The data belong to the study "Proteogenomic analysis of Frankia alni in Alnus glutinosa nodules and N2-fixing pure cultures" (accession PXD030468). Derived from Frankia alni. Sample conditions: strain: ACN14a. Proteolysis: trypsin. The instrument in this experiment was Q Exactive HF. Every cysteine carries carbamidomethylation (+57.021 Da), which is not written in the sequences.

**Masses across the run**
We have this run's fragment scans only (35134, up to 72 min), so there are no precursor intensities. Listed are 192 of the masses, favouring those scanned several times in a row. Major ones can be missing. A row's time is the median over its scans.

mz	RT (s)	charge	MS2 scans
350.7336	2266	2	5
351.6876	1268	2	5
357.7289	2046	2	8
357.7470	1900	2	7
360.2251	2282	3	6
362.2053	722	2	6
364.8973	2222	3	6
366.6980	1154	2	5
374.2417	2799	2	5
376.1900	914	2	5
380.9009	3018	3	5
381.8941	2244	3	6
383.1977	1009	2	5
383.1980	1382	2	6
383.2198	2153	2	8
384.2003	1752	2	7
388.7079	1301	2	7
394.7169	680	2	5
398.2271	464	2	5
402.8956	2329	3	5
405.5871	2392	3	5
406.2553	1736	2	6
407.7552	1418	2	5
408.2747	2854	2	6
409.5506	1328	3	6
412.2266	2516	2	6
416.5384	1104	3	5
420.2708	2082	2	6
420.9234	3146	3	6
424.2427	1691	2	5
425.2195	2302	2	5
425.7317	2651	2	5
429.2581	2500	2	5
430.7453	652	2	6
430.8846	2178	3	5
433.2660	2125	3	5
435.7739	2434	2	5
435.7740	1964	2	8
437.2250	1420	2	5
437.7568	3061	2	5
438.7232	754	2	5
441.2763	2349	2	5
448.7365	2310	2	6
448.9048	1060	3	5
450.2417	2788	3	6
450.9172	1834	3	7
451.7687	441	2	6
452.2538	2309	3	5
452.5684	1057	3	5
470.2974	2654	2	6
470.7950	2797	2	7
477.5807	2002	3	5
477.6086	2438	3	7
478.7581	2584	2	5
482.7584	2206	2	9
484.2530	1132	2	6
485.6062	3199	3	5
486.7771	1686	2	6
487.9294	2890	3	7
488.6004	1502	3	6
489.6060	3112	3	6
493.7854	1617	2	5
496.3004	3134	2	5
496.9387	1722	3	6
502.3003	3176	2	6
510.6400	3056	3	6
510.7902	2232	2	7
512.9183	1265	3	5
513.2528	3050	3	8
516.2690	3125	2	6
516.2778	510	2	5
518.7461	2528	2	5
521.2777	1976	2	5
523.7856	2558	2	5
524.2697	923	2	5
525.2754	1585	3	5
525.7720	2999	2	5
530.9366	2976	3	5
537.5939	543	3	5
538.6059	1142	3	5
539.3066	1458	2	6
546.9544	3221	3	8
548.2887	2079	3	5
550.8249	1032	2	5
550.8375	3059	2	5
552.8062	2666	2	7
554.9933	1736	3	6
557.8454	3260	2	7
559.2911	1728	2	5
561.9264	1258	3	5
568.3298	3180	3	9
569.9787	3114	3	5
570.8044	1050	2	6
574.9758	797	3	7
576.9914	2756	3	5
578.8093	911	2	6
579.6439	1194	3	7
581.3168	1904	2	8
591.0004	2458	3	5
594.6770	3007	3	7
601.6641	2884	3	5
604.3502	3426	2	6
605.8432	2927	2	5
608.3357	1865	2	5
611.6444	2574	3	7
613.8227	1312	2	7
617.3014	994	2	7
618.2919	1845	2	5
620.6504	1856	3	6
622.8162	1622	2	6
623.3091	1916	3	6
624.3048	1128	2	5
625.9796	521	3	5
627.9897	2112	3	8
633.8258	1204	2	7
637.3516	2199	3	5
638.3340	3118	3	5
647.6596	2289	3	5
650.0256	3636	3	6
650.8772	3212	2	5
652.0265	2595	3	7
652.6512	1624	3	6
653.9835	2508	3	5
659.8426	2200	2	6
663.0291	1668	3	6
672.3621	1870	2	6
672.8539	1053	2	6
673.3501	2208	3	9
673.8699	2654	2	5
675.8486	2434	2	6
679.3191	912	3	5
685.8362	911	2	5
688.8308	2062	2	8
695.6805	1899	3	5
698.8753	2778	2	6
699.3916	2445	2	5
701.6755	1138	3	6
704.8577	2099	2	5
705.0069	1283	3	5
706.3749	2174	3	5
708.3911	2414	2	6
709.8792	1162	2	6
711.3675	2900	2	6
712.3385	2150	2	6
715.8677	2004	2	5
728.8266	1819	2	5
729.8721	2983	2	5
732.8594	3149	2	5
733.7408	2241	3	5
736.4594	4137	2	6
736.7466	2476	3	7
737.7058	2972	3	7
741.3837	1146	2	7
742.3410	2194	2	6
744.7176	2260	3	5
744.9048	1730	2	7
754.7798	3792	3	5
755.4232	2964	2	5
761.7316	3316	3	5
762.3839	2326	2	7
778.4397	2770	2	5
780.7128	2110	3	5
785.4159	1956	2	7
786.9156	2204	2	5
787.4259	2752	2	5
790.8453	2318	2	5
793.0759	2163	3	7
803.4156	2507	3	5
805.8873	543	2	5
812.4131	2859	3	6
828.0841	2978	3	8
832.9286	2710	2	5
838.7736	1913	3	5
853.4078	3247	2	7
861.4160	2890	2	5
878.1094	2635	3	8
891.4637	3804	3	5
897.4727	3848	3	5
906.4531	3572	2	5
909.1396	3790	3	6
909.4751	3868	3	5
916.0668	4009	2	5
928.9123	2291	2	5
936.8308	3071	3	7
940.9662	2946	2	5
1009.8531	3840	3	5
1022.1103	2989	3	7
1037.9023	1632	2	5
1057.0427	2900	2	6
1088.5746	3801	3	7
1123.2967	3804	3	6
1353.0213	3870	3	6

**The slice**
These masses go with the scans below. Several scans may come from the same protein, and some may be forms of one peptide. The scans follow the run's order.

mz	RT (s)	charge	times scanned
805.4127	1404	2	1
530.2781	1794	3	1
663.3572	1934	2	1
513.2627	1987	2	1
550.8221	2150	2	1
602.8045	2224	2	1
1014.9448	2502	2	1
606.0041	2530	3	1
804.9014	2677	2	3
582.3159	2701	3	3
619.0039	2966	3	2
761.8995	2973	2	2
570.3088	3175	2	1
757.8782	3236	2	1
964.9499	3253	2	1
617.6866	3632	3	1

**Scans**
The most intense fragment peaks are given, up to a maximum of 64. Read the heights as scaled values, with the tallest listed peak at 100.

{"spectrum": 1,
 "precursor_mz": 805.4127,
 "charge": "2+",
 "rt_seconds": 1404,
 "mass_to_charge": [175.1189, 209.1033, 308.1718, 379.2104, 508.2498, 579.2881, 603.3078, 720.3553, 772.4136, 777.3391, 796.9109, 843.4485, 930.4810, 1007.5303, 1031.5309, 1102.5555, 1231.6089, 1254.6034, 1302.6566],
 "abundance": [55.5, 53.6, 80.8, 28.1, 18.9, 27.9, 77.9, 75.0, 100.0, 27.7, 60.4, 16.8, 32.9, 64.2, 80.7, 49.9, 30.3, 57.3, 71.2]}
Marked peaks: y1 175.1189, int(AH) 209.1033, b3 308.1718, b4 379.2104, b5 508.2498, b6 579.2881, y15^2+ 720.3553, y8 772.4136, y9 843.4485, y10 930.4810, y11 1031.5309, y13 1231.6089, y14 1302.6566
Proposed sequence: VAHAEATSAPGGMGVVR (confident, 99%)

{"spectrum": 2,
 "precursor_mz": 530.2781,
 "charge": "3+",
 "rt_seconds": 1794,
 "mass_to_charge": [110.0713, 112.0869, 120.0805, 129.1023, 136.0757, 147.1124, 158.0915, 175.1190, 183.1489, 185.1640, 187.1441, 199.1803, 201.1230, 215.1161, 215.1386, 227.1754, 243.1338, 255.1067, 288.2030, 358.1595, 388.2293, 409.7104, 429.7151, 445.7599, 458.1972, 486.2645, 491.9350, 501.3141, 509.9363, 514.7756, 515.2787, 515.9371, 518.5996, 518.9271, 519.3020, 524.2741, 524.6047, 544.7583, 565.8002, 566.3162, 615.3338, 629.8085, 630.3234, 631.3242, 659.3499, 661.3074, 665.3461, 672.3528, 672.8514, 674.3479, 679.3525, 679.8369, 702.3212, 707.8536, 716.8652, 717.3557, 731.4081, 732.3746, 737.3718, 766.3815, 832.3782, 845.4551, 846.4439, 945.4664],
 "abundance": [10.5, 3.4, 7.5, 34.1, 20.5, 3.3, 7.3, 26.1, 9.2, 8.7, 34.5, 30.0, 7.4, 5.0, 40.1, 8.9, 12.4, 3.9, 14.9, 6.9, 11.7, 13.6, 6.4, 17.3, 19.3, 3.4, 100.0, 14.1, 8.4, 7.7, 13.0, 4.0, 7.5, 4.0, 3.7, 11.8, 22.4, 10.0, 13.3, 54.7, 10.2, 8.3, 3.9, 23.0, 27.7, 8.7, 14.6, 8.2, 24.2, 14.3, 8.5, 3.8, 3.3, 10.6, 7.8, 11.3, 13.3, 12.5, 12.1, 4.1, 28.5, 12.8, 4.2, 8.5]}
Marked peaks: immonium R-NH3 112.0869, immonium F 120.0805, y1-NH3 158.0915, y1 175.1190, y2-NH3 215.1161, b2-NH3 255.1067, y4 388.2293, b7^2+ 429.7151, b4 458.1972, y13^3+ 491.9350, y5 501.3141, parent-H2O^3+ 524.2741, parent-NH3^3+ 524.6047, b9^2+ 544.7583, y10^2+ 566.3162, b11^2+ 629.8085, int(PFRTE) 631.3242, y12^2+ 659.3499, b12^2+ 679.3525, b6 702.3212, b13^2+ 707.8536, y7 731.4081
Proposed sequence: DRGEPFRTEIGVGR (confident, 99%)

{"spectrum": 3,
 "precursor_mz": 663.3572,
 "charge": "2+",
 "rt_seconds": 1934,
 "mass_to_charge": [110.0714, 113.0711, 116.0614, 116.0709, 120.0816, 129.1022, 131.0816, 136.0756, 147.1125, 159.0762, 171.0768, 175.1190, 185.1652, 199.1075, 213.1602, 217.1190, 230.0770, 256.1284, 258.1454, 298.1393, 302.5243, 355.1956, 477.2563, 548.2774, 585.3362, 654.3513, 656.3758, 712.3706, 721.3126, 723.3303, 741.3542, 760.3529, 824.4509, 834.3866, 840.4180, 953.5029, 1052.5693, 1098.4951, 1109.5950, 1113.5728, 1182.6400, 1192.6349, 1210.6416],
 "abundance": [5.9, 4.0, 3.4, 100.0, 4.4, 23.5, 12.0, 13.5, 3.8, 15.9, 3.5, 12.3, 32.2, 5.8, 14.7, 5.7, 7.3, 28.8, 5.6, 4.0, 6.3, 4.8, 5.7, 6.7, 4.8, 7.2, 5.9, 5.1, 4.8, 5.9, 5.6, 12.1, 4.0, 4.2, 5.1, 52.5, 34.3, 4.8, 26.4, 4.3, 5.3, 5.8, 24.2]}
Marked peaks: y1 116.0709, int(GT-CO) 131.0816, int(GT) 159.0762, a2 185.1652, y2-H2O 199.1075, b2 213.1602, y2 217.1190, y3-H2O 256.1284, int(VGT) 258.1454, int(PAE) 298.1393, y4-H2O 355.1956, b9^2+ 477.2563, y11-H2O^2+ 548.2774, b5 585.3362, parent-H2O^2+ 654.3513, b6 656.3758, b8 824.4509, b9 953.5029, b10 1052.5693, b11 1109.5950, b12-H2O 1192.6349, b12 1210.6416
Proposed sequence: LVTDRAPAEVGTP (confident, 99%)

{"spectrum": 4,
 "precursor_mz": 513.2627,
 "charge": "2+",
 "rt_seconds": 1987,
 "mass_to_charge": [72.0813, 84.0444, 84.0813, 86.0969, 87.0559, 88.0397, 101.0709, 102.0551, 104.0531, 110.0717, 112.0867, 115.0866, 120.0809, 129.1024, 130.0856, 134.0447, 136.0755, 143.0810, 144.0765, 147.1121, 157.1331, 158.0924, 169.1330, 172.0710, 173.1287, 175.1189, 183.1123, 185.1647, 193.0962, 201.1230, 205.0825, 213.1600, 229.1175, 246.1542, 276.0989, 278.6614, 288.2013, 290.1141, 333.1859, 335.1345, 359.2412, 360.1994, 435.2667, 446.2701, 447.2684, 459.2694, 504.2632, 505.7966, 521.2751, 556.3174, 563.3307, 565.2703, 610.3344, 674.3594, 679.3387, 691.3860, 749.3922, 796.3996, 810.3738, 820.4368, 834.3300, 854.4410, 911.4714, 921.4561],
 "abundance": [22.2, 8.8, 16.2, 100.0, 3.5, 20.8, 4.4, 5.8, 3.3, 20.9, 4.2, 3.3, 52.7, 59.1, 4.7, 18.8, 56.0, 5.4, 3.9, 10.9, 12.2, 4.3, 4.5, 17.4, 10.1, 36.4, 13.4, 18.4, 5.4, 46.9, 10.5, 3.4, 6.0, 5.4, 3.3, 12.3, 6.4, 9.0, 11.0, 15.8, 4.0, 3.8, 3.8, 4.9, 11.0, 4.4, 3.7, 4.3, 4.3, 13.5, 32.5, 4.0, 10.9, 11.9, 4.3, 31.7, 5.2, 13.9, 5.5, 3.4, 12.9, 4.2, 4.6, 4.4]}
Marked peaks: immonium Q-NH3 84.0444, immonium L/I 86.0969, a1 87.0559, immonium Q 101.0709, immonium R-NH3 112.0867, immonium F 120.0809, immonium Y 136.0755, a2 144.0765, y1-NH3 158.0924, b2 172.0710, y1 175.1189, y2 246.1542, b3 335.1345, y3 359.2412, y5 563.3307, y6-NH3 674.3594, y6 691.3860, y7 854.4410, y8 911.4714
Proposed sequence: NGYQGFIAR (confident, 99%)

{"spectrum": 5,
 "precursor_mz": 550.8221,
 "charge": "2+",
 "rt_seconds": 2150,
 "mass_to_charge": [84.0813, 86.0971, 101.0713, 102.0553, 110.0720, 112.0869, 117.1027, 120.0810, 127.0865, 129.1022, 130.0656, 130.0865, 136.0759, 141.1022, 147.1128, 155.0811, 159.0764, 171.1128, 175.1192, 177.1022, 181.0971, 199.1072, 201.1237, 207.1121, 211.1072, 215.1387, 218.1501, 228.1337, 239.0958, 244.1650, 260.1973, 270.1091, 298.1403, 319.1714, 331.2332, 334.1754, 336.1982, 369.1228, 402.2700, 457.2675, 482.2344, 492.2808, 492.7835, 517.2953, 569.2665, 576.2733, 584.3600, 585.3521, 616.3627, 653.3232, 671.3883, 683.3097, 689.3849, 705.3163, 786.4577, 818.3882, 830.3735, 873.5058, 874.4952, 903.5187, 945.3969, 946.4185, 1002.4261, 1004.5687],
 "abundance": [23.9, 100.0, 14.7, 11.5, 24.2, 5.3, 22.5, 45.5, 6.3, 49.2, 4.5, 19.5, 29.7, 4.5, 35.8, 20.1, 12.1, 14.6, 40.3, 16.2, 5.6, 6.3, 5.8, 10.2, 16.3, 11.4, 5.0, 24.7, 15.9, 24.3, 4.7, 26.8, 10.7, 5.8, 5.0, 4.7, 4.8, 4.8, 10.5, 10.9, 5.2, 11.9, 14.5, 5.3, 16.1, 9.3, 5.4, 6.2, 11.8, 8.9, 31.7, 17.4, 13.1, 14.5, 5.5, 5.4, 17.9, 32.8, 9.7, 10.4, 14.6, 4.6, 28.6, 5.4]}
Marked peaks: immonium K-NH3 84.0813, immonium L/I 86.0971, immonium Q 101.0713, y1-H2O 129.1022, y1-NH3 130.0865, y1 147.1128, b2-NH3 211.1072, b2 228.1337, y2 260.1973, b3-NH3 298.1403, y3 331.2332, y4 402.2700, y10-H2O^2+ 492.2808, y10-H2O^2+ iso1 492.7835, y5 517.2953, y6 616.3627, y8 786.4577, y9 873.5058
Proposed sequence: VQSGIVDAALK (fairly confident, 90%)

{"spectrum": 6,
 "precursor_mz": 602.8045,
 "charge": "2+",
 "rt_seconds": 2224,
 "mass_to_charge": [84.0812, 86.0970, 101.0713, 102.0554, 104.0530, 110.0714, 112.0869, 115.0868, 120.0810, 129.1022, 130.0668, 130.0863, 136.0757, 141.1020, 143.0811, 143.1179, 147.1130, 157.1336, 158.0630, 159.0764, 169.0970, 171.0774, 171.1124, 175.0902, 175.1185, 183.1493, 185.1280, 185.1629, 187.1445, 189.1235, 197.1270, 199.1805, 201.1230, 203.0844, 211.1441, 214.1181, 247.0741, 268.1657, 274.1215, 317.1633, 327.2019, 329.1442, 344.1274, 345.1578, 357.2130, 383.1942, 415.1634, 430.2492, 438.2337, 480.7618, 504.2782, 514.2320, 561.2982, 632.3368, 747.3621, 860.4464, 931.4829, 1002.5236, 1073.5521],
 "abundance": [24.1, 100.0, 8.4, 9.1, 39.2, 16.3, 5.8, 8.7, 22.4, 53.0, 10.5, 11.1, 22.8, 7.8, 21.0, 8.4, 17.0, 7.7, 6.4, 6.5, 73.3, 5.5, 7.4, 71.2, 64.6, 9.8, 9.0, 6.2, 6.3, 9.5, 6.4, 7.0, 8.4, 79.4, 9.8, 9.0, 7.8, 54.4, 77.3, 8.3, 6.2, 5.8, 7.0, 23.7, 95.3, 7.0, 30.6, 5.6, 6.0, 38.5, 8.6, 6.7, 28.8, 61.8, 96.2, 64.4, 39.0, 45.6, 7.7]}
Marked peaks: immonium L/I 86.0970, immonium M 104.0530, immonium R-NH3 112.0869, int(AA-CO) 115.0868, int(AA) 143.0811, int(AL-CO) 157.1336, int(GT) 159.0764, a2 175.0902, y1 175.1185, int(AL) 185.1280, b2 203.0844, int(AAA) 214.1181, b3 274.1215, a4 317.1633, int(AAAL) 327.2019, b4 345.1578, y4 504.2782, y5 561.2982, y6 632.3368, y7 747.3621, y8 860.4464, y9 931.4829, y10 1002.5236, y11 1073.5521
Proposed sequence: MAAALDAGTLDR (confident, 99%)

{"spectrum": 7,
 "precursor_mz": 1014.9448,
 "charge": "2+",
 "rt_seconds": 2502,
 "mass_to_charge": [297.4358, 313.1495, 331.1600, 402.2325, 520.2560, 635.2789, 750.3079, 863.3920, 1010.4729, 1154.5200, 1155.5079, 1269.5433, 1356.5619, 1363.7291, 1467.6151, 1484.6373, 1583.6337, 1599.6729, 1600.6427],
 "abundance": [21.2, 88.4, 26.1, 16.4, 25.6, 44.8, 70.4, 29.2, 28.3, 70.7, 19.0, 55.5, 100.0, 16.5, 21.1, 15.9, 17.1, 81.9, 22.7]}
Marked peaks: none
Proposed sequence: no peptide assigned

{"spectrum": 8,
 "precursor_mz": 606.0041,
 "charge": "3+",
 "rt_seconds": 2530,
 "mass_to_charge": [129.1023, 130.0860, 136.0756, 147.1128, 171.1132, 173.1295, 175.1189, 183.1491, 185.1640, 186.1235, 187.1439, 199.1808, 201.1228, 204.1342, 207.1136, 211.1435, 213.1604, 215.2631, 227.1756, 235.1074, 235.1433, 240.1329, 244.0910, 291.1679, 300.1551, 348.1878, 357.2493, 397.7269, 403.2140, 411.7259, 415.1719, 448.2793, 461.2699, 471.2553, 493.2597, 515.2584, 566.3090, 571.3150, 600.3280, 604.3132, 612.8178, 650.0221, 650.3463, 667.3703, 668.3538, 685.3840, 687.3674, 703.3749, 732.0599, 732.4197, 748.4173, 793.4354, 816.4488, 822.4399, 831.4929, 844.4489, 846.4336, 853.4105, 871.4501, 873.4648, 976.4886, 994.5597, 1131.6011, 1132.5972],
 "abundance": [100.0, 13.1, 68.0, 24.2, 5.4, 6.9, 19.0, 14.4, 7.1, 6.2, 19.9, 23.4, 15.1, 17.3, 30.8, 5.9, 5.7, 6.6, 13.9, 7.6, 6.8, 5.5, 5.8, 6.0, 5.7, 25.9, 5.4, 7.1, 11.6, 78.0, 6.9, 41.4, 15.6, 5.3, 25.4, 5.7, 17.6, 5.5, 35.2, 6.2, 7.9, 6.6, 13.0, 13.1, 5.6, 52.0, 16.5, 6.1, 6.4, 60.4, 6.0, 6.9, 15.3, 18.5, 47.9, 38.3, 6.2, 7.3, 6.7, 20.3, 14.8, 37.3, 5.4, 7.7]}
Marked peaks: y1-H2O 129.1023, y1-NH3 130.0860, immonium Y 136.0756, y1 147.1128, int(AV) 171.1132, int(VT-CO) 173.1295, b2 186.1235, int(LL-CO) 199.1808, int(VT) 201.1228, y2 204.1342, int(LL) 227.1756, int(GDA) 244.0910, y3 291.1679, y4 348.1878, b8-NH3^2+ 403.2140, b8^2+ 411.7259, y5 461.2699, b5 471.2553, b9^2+ 493.2597, int(TIHY) 515.2584, y11^2+ 566.3090, b11^2+ 571.3150, parent-NH3^3+ 600.3280, b12-H2O^2+ 612.8178, b7-H2O 667.3703, b7-NH3 668.3538, b7 685.3840, y8 732.4197, b8 822.4399, y9 831.4929, y17^2+ 844.4489, y10 994.5597, y11 1131.6011
Proposed sequence: KGDAVTIHYVGTLLGSGK (confident, 99%)

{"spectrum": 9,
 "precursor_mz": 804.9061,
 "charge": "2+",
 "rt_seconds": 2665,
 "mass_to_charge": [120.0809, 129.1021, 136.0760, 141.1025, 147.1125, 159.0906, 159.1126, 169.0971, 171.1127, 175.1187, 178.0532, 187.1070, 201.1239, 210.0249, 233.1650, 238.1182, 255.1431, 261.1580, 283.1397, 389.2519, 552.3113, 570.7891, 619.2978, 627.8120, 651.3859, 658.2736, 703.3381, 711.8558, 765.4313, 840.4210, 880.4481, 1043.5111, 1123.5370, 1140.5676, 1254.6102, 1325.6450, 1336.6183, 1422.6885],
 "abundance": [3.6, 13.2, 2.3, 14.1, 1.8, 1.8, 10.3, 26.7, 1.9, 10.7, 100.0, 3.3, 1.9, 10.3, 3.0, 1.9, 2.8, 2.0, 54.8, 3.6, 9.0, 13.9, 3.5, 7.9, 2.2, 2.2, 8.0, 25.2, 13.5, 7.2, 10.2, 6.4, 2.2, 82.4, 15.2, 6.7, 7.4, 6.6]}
Marked peaks: immonium Y 136.0760, a2 159.1126, b2-H2O 169.0971, y1 175.1187, b2 187.1070, int(PAN) 283.1397, y3 389.2519, y4 552.3113, y9^2+ 570.7891, y10-NH3^2+ 619.2978, y10^2+ 627.8120, y5 651.3859, y12-NH3^2+ 703.3381, y12^2+ 711.8558, y6 765.4313, y7 880.4481, y8 1043.5111, y9-NH3 1123.5370, y9 1140.5676, y10 1254.6102, y11 1325.6450, y12 1422.6885
Proposed sequence: SVPANPYDNVYTIR (confident, 99%)

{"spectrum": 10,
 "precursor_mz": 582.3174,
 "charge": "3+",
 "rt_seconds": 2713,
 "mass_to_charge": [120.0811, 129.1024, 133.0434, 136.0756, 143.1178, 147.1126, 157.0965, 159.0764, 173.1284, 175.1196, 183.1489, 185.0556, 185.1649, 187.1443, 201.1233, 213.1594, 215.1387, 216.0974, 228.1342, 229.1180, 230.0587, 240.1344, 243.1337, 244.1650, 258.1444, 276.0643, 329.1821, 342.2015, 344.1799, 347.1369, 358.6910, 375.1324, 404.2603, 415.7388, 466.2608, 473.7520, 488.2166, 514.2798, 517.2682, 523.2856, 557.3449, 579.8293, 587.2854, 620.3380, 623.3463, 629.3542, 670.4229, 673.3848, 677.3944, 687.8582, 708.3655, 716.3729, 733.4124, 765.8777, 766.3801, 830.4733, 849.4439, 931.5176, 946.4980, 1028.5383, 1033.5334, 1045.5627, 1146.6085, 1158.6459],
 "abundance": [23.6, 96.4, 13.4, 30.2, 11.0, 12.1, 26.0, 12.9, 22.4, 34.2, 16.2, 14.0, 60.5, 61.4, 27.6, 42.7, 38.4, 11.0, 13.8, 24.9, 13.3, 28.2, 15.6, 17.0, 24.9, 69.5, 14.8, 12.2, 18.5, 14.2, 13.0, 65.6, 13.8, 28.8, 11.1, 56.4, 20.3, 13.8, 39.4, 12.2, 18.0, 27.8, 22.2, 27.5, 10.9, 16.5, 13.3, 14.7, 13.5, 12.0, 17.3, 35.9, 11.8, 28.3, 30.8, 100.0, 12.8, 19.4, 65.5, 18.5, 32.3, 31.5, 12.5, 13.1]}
Marked peaks: immonium F 120.0811, a2 129.1024, y1 147.1126, b2 157.0965, b3-H2O 240.1344, y2 244.1650, b3 258.1444, int(IEV) 342.2015, int(TIE) 344.1799, y9^2+ 473.7520, y10^2+ 517.2682, y12^2+ 623.3463, y6 677.3944, y13^2+ 687.8582, y8 849.4439, y9 946.4980, y10 1033.5334, y11 1146.6085
Proposed sequence: GVTIEVLSPGDGKTFPK (fairly confident, 90%)

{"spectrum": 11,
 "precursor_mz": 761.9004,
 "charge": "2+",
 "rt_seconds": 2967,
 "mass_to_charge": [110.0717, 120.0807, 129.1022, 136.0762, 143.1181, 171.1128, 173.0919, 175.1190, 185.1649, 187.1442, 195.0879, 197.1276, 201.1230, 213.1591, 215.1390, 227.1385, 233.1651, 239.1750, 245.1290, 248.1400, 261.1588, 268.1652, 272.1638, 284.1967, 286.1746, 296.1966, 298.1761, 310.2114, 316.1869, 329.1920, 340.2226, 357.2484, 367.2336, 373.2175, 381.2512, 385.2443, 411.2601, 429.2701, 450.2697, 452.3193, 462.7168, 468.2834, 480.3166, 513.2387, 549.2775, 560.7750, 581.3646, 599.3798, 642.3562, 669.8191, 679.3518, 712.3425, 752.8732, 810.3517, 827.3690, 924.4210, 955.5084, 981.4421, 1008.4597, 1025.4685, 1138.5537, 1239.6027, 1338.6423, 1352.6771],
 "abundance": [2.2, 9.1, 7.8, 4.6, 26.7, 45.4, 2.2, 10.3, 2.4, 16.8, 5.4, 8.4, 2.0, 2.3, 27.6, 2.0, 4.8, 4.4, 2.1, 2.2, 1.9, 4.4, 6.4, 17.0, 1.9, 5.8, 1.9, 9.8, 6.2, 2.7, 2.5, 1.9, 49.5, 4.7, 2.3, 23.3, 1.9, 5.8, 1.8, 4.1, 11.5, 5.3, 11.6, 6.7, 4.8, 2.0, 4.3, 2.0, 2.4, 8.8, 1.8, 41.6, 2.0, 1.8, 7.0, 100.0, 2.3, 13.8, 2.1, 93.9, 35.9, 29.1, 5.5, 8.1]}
Marked peaks: immonium Y 136.0762, a2 143.1181, b2 171.1128, y1 175.1190, int(VL-CO) 185.1649, int(LT-CO) 187.1442, int(LT-H2O) 197.1276, int(VL) 213.1591, int(LT) 215.1390, b3 284.1967, int(TIT-H2O) 298.1761, int(TIT) 316.1869, y3 329.1920, a4 357.2484, b4-H2O 367.2336, b4 385.2443, int(LTIT) 429.2701, y8^2+ 462.7168, b5-H2O 480.3166, y9^2+ 513.2387, y5 549.2775, y10-H2O^2+ 560.7750, b6-H2O 581.3646, b6 599.3798, y6 712.3425, y7 827.3690, y8 924.4210, y9 1025.4685, y10 1138.5537, y11 1239.6027, y12 1352.6771
Proposed sequence: AVLTITPDYGYGPR (confident, 99%)

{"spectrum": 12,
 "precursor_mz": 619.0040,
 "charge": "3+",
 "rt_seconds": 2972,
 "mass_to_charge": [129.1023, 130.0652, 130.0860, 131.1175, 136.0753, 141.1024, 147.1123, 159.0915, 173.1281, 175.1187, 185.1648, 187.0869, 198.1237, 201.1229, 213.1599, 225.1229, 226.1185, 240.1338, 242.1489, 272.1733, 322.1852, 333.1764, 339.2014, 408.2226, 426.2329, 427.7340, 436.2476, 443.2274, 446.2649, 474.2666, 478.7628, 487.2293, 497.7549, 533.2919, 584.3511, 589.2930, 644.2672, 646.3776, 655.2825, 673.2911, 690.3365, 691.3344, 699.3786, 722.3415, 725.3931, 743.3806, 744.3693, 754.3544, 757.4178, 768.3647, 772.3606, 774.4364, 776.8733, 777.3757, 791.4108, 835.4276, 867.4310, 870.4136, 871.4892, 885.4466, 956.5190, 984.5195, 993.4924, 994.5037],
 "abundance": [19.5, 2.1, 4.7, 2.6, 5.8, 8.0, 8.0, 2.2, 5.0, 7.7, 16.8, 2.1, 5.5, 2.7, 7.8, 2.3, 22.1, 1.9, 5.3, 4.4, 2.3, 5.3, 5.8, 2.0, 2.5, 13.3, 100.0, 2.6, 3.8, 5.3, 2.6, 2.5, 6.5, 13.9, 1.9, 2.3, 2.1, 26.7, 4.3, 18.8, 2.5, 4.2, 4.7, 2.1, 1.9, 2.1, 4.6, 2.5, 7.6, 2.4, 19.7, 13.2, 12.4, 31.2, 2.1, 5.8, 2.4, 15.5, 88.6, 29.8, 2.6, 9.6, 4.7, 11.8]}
Marked peaks: y1-H2O 129.1023, y1-NH3 130.0860, y1 147.1123, immonium W 159.0915, int(LS-CO) 173.1281, a2 185.1648, int(PQ-CO) 198.1237, int(LS) 201.1229, b2 213.1599, int(PQ) 226.1185, int(QL) 242.1489, y3 333.1764, int(PQL) 339.2014, int(PQLS) 426.2329, y8-NH3^2+ 427.7340, y8^2+ 436.2476, b8^2+ 443.2274, y4 446.2649, int(KGWD) 487.2293, y5 533.2919, b5 584.3511, y6 646.3776, b6 699.3786, y7 774.4364, b8-H2O 867.4310, y8 871.4892, b8 885.4466, a9 956.5190, b9 984.5195
Proposed sequence: VIKGWDEGVPQLSLGEK (confident, 99%)

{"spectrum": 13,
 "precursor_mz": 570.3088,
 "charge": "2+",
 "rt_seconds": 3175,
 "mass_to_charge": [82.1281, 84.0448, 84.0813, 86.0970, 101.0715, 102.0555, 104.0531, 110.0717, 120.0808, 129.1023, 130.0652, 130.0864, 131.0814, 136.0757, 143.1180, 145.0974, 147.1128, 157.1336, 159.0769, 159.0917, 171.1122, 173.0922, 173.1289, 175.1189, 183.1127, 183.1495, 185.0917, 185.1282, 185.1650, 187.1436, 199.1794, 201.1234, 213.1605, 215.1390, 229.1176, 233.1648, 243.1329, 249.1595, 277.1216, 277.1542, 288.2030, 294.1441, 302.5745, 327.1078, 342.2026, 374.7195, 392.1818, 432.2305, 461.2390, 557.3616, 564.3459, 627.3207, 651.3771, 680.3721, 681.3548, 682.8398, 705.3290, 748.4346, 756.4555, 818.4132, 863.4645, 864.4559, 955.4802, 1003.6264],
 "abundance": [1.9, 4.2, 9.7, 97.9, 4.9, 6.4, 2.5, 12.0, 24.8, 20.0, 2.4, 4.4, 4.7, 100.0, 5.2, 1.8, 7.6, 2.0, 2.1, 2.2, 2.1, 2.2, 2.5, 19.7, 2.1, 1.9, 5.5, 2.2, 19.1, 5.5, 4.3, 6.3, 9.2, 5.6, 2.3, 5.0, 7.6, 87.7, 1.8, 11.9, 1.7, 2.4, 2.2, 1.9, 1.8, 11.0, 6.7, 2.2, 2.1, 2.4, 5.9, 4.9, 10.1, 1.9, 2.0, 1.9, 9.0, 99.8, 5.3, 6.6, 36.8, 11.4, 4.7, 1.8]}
Marked peaks: immonium L/I 86.0970, immonium Y 136.0757, y1 175.1189, int(PS) 185.0917, int(ID-CO) 201.1234, int(ID) 229.1176, a2 249.1595, b2 277.1542, y2 288.2030, y6^2+ 374.7195, b3 392.1818, y7^2+ 432.2305, int(PSYL) 461.2390, y4 564.3459, y5 651.3771, y6 748.4346, y7 863.4645
Proposed sequence: YIDPSYLIR (confident, 99%)

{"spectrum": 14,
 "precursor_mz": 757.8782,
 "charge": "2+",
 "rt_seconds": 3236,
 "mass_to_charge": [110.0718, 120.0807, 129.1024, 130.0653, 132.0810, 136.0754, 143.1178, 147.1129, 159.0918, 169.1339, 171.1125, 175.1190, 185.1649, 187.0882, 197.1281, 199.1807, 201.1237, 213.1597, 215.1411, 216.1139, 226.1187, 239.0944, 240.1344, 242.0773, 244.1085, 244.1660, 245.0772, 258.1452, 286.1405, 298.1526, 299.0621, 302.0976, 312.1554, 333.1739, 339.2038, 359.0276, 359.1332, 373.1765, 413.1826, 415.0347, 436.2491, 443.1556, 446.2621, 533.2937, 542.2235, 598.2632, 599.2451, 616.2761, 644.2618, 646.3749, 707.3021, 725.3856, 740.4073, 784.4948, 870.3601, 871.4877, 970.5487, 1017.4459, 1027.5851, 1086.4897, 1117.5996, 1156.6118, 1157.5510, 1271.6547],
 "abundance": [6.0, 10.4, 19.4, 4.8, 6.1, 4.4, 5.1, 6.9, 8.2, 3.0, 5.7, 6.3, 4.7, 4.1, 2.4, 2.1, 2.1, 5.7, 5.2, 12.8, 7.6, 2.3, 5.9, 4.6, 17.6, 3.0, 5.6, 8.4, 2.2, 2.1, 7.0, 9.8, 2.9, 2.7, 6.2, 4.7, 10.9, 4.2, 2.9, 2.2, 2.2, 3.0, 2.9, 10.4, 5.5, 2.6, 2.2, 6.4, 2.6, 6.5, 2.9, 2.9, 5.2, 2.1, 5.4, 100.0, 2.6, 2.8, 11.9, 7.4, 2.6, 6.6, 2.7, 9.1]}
Relative to scan 12, the neutral mass is about 340.25 Da lighter. Recurring here: scan 12's y1, y3, y4, y5, y6, y8 and y8^2+. Moved by the same mass: that scan's b5 to 244.1085 (b2 here), b6 to 359.1332 (b3 here), b9 to 644.2618 (b6 here).
Marked peaks: y1-H2O 129.1024, int(LG-CO) 143.1178, y1 147.1129, immonium W 159.0918, int(VP-CO) 169.1339, int(LG) 171.1125, int(VP) 197.1281, int(LS) 201.1237, a2 216.1139, int(PQ) 226.1187, b2 244.1085, int(DE) 245.0772, y2-H2O 258.1452, int(EGV) 286.1405, int(DEG) 302.0976, y3 333.1739, int(PQL) 339.2038, b3 359.1332, y8^2+ 436.2491, y4 446.2621, y5 533.2937, a6 616.2761, b6 644.2618, y6 646.3749, y8 871.4877, y9 970.5487, y10 1027.5851, y11 1156.6118, y12 1271.6547
Proposed sequence: GWDEGVPQLSLGEK (confident, 99%)

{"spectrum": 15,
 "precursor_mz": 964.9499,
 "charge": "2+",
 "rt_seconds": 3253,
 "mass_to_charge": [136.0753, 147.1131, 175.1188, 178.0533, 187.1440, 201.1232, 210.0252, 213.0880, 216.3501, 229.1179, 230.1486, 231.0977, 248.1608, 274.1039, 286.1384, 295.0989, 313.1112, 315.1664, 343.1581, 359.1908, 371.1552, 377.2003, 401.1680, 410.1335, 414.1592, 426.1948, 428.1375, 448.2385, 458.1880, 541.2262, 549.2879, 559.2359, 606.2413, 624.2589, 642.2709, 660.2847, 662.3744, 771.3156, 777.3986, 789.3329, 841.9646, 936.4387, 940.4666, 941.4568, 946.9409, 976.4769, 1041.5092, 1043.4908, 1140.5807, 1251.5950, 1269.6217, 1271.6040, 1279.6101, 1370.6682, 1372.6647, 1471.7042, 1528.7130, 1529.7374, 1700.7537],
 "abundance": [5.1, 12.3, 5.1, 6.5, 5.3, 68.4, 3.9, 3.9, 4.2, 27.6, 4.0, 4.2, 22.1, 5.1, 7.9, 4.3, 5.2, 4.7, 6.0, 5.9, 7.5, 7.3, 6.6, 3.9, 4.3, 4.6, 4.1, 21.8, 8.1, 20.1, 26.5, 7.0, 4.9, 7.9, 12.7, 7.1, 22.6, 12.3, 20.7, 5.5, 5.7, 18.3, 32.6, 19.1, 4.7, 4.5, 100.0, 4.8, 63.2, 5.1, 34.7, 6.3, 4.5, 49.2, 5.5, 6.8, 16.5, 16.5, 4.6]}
Marked peaks: immonium Y 136.0753, y1 147.1131, a2 201.1232, int(TE-H2O) 213.0880, b2 229.1179, y2-H2O 230.1486, int(TE) 231.0977, y2 248.1608, int(DGT) 274.1039, b3 286.1384, y3-H2O 359.1908, y3 377.2003, b4 401.1680, y4 448.2385, b5 458.1880, b6-H2O 541.2262, y5 549.2879, b6 559.2359, b7-H2O 642.2709, b7 660.2847, y6 662.3744, b8-H2O 771.3156, y7 777.3986, b8 789.3329, y8 940.4666, y9 1041.5092, y10 1140.5807, y11-H2O 1251.5950, y11 1269.6217, y12 1370.6682, y13 1471.7042
Proposed sequence: DLGDGTTEVTYDLTAETK (confident, 99%)

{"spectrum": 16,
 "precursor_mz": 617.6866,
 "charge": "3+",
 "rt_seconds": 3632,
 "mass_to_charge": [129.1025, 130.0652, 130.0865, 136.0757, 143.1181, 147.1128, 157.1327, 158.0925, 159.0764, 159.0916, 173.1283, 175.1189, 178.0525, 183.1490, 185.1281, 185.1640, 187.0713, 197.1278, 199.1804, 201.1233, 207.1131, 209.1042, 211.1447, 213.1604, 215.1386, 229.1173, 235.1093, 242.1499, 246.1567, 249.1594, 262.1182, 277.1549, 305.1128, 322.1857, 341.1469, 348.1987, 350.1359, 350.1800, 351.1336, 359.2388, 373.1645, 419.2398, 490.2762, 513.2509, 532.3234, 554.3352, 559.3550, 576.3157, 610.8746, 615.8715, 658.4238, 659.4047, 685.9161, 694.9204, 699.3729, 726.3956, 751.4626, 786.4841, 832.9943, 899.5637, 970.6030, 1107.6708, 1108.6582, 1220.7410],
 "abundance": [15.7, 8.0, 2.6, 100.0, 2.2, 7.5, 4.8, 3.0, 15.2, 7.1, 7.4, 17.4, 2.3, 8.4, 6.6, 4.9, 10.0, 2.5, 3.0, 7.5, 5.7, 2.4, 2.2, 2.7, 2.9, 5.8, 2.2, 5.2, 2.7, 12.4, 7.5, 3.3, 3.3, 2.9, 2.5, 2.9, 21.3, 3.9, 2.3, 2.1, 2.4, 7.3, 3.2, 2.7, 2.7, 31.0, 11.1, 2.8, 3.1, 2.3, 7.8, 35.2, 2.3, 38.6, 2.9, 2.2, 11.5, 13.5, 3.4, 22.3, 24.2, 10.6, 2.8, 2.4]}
Marked peaks: immonium Y 136.0757, int(LA-CO) 157.1327, y1-NH3 158.0925, a2 159.0764, int(SL-CO) 173.1283, y1 175.1189, int(PL-CO) 183.1490, int(LA) 185.1281, b2 187.0713, int(SL) 201.1233, int(AY-CO) 207.1131, int(HA) 209.1042, int(PL) 211.1447, int(AY) 235.1093, int(LQ) 242.1499, y2 246.1567, int(YL-CO) 249.1594, int(YL) 277.1549, int(LHA) 322.1857, b3 350.1359, y3 359.2388, int(APLH) 419.2398, int(PLHAL) 532.3234, y10^2+ 554.3352, y5 559.3550, y11^2+ 610.8746, y6 658.4238, y12^2+ 659.4047, y13-H2O^2+ 685.9161, y13^2+ 694.9204, y14^2+ 751.4626, y7 786.4841, y15^2+ 832.9943, y8 899.5637, y9 970.6030, y10 1107.6708, y11 1220.7410
Proposed sequence: DAYLAPLHALQVSLLAR (confident, 99%)

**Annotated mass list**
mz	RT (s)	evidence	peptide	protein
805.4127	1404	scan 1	VAHAEATSAPGGMGVVR	pfkA
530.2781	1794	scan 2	DRGEPFRTEIGVGR	fklB
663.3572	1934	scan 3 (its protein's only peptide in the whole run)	LVTDRAPAEVGTP	nifB (rests on one peptide)
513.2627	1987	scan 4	NGYQGFIAR	pfkA
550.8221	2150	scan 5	VQSGIVDAALK	Coenzyme Q-binding protein COQ10 START domain-containing protein (Q0RFK7)
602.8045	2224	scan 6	MAAALDAGTLDR	argE
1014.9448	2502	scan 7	not assigned	-
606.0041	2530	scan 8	KGDAVTIHYVGTLLGSGK	fklB
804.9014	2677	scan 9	SVPANPYDNVYTIR	pfkA
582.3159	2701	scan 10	GVTIEVLSPGDGKTFPK	fklB
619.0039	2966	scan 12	VIKGWDEGVPQLSLGEK	fklB
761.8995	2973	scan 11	AVLTITPDYGYGPR	fklB
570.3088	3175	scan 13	YIDPSYLIR	pfkA
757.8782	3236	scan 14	GWDEGVPQLSLGEK	fklB
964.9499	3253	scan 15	DLGDGTTEVTYDLTAETK	Coenzyme Q-binding protein COQ10 START domain-containing protein (Q0RFK7)
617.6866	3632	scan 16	DAYLAPLHALQVSLLAR	argE

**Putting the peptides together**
- Scans 1, 4, 9 and 13: 4 peptides of ATP-dependent 6-phosphofructokinase (pfkA, Q0RHK8). These scans cover residues 94-102, 211-227 and 333-355 of its 416 residues.
- Scans 2, 8, 10, 11, 12 and 14: 6 peptides of Peptidyl-prolyl cis-trans isomerase (fklB, Q0RKE4). These scans cover residues 2-36 and 43-87 of its 109 residues.
- Scans 5 and 15: 2 peptides of Coenzyme Q-binding protein COQ10 START domain-containing protein (FRAAL5096, Q0RFK7). These scans cover residues 98-115 and 126-136 of its 144 residues.
- Scans 6 and 16: 2 peptides of Phosphoenolpyruvate carboxylase (argE, Q0RT35). These scans cover residues 167-178 and 931-947 of its 978 residues.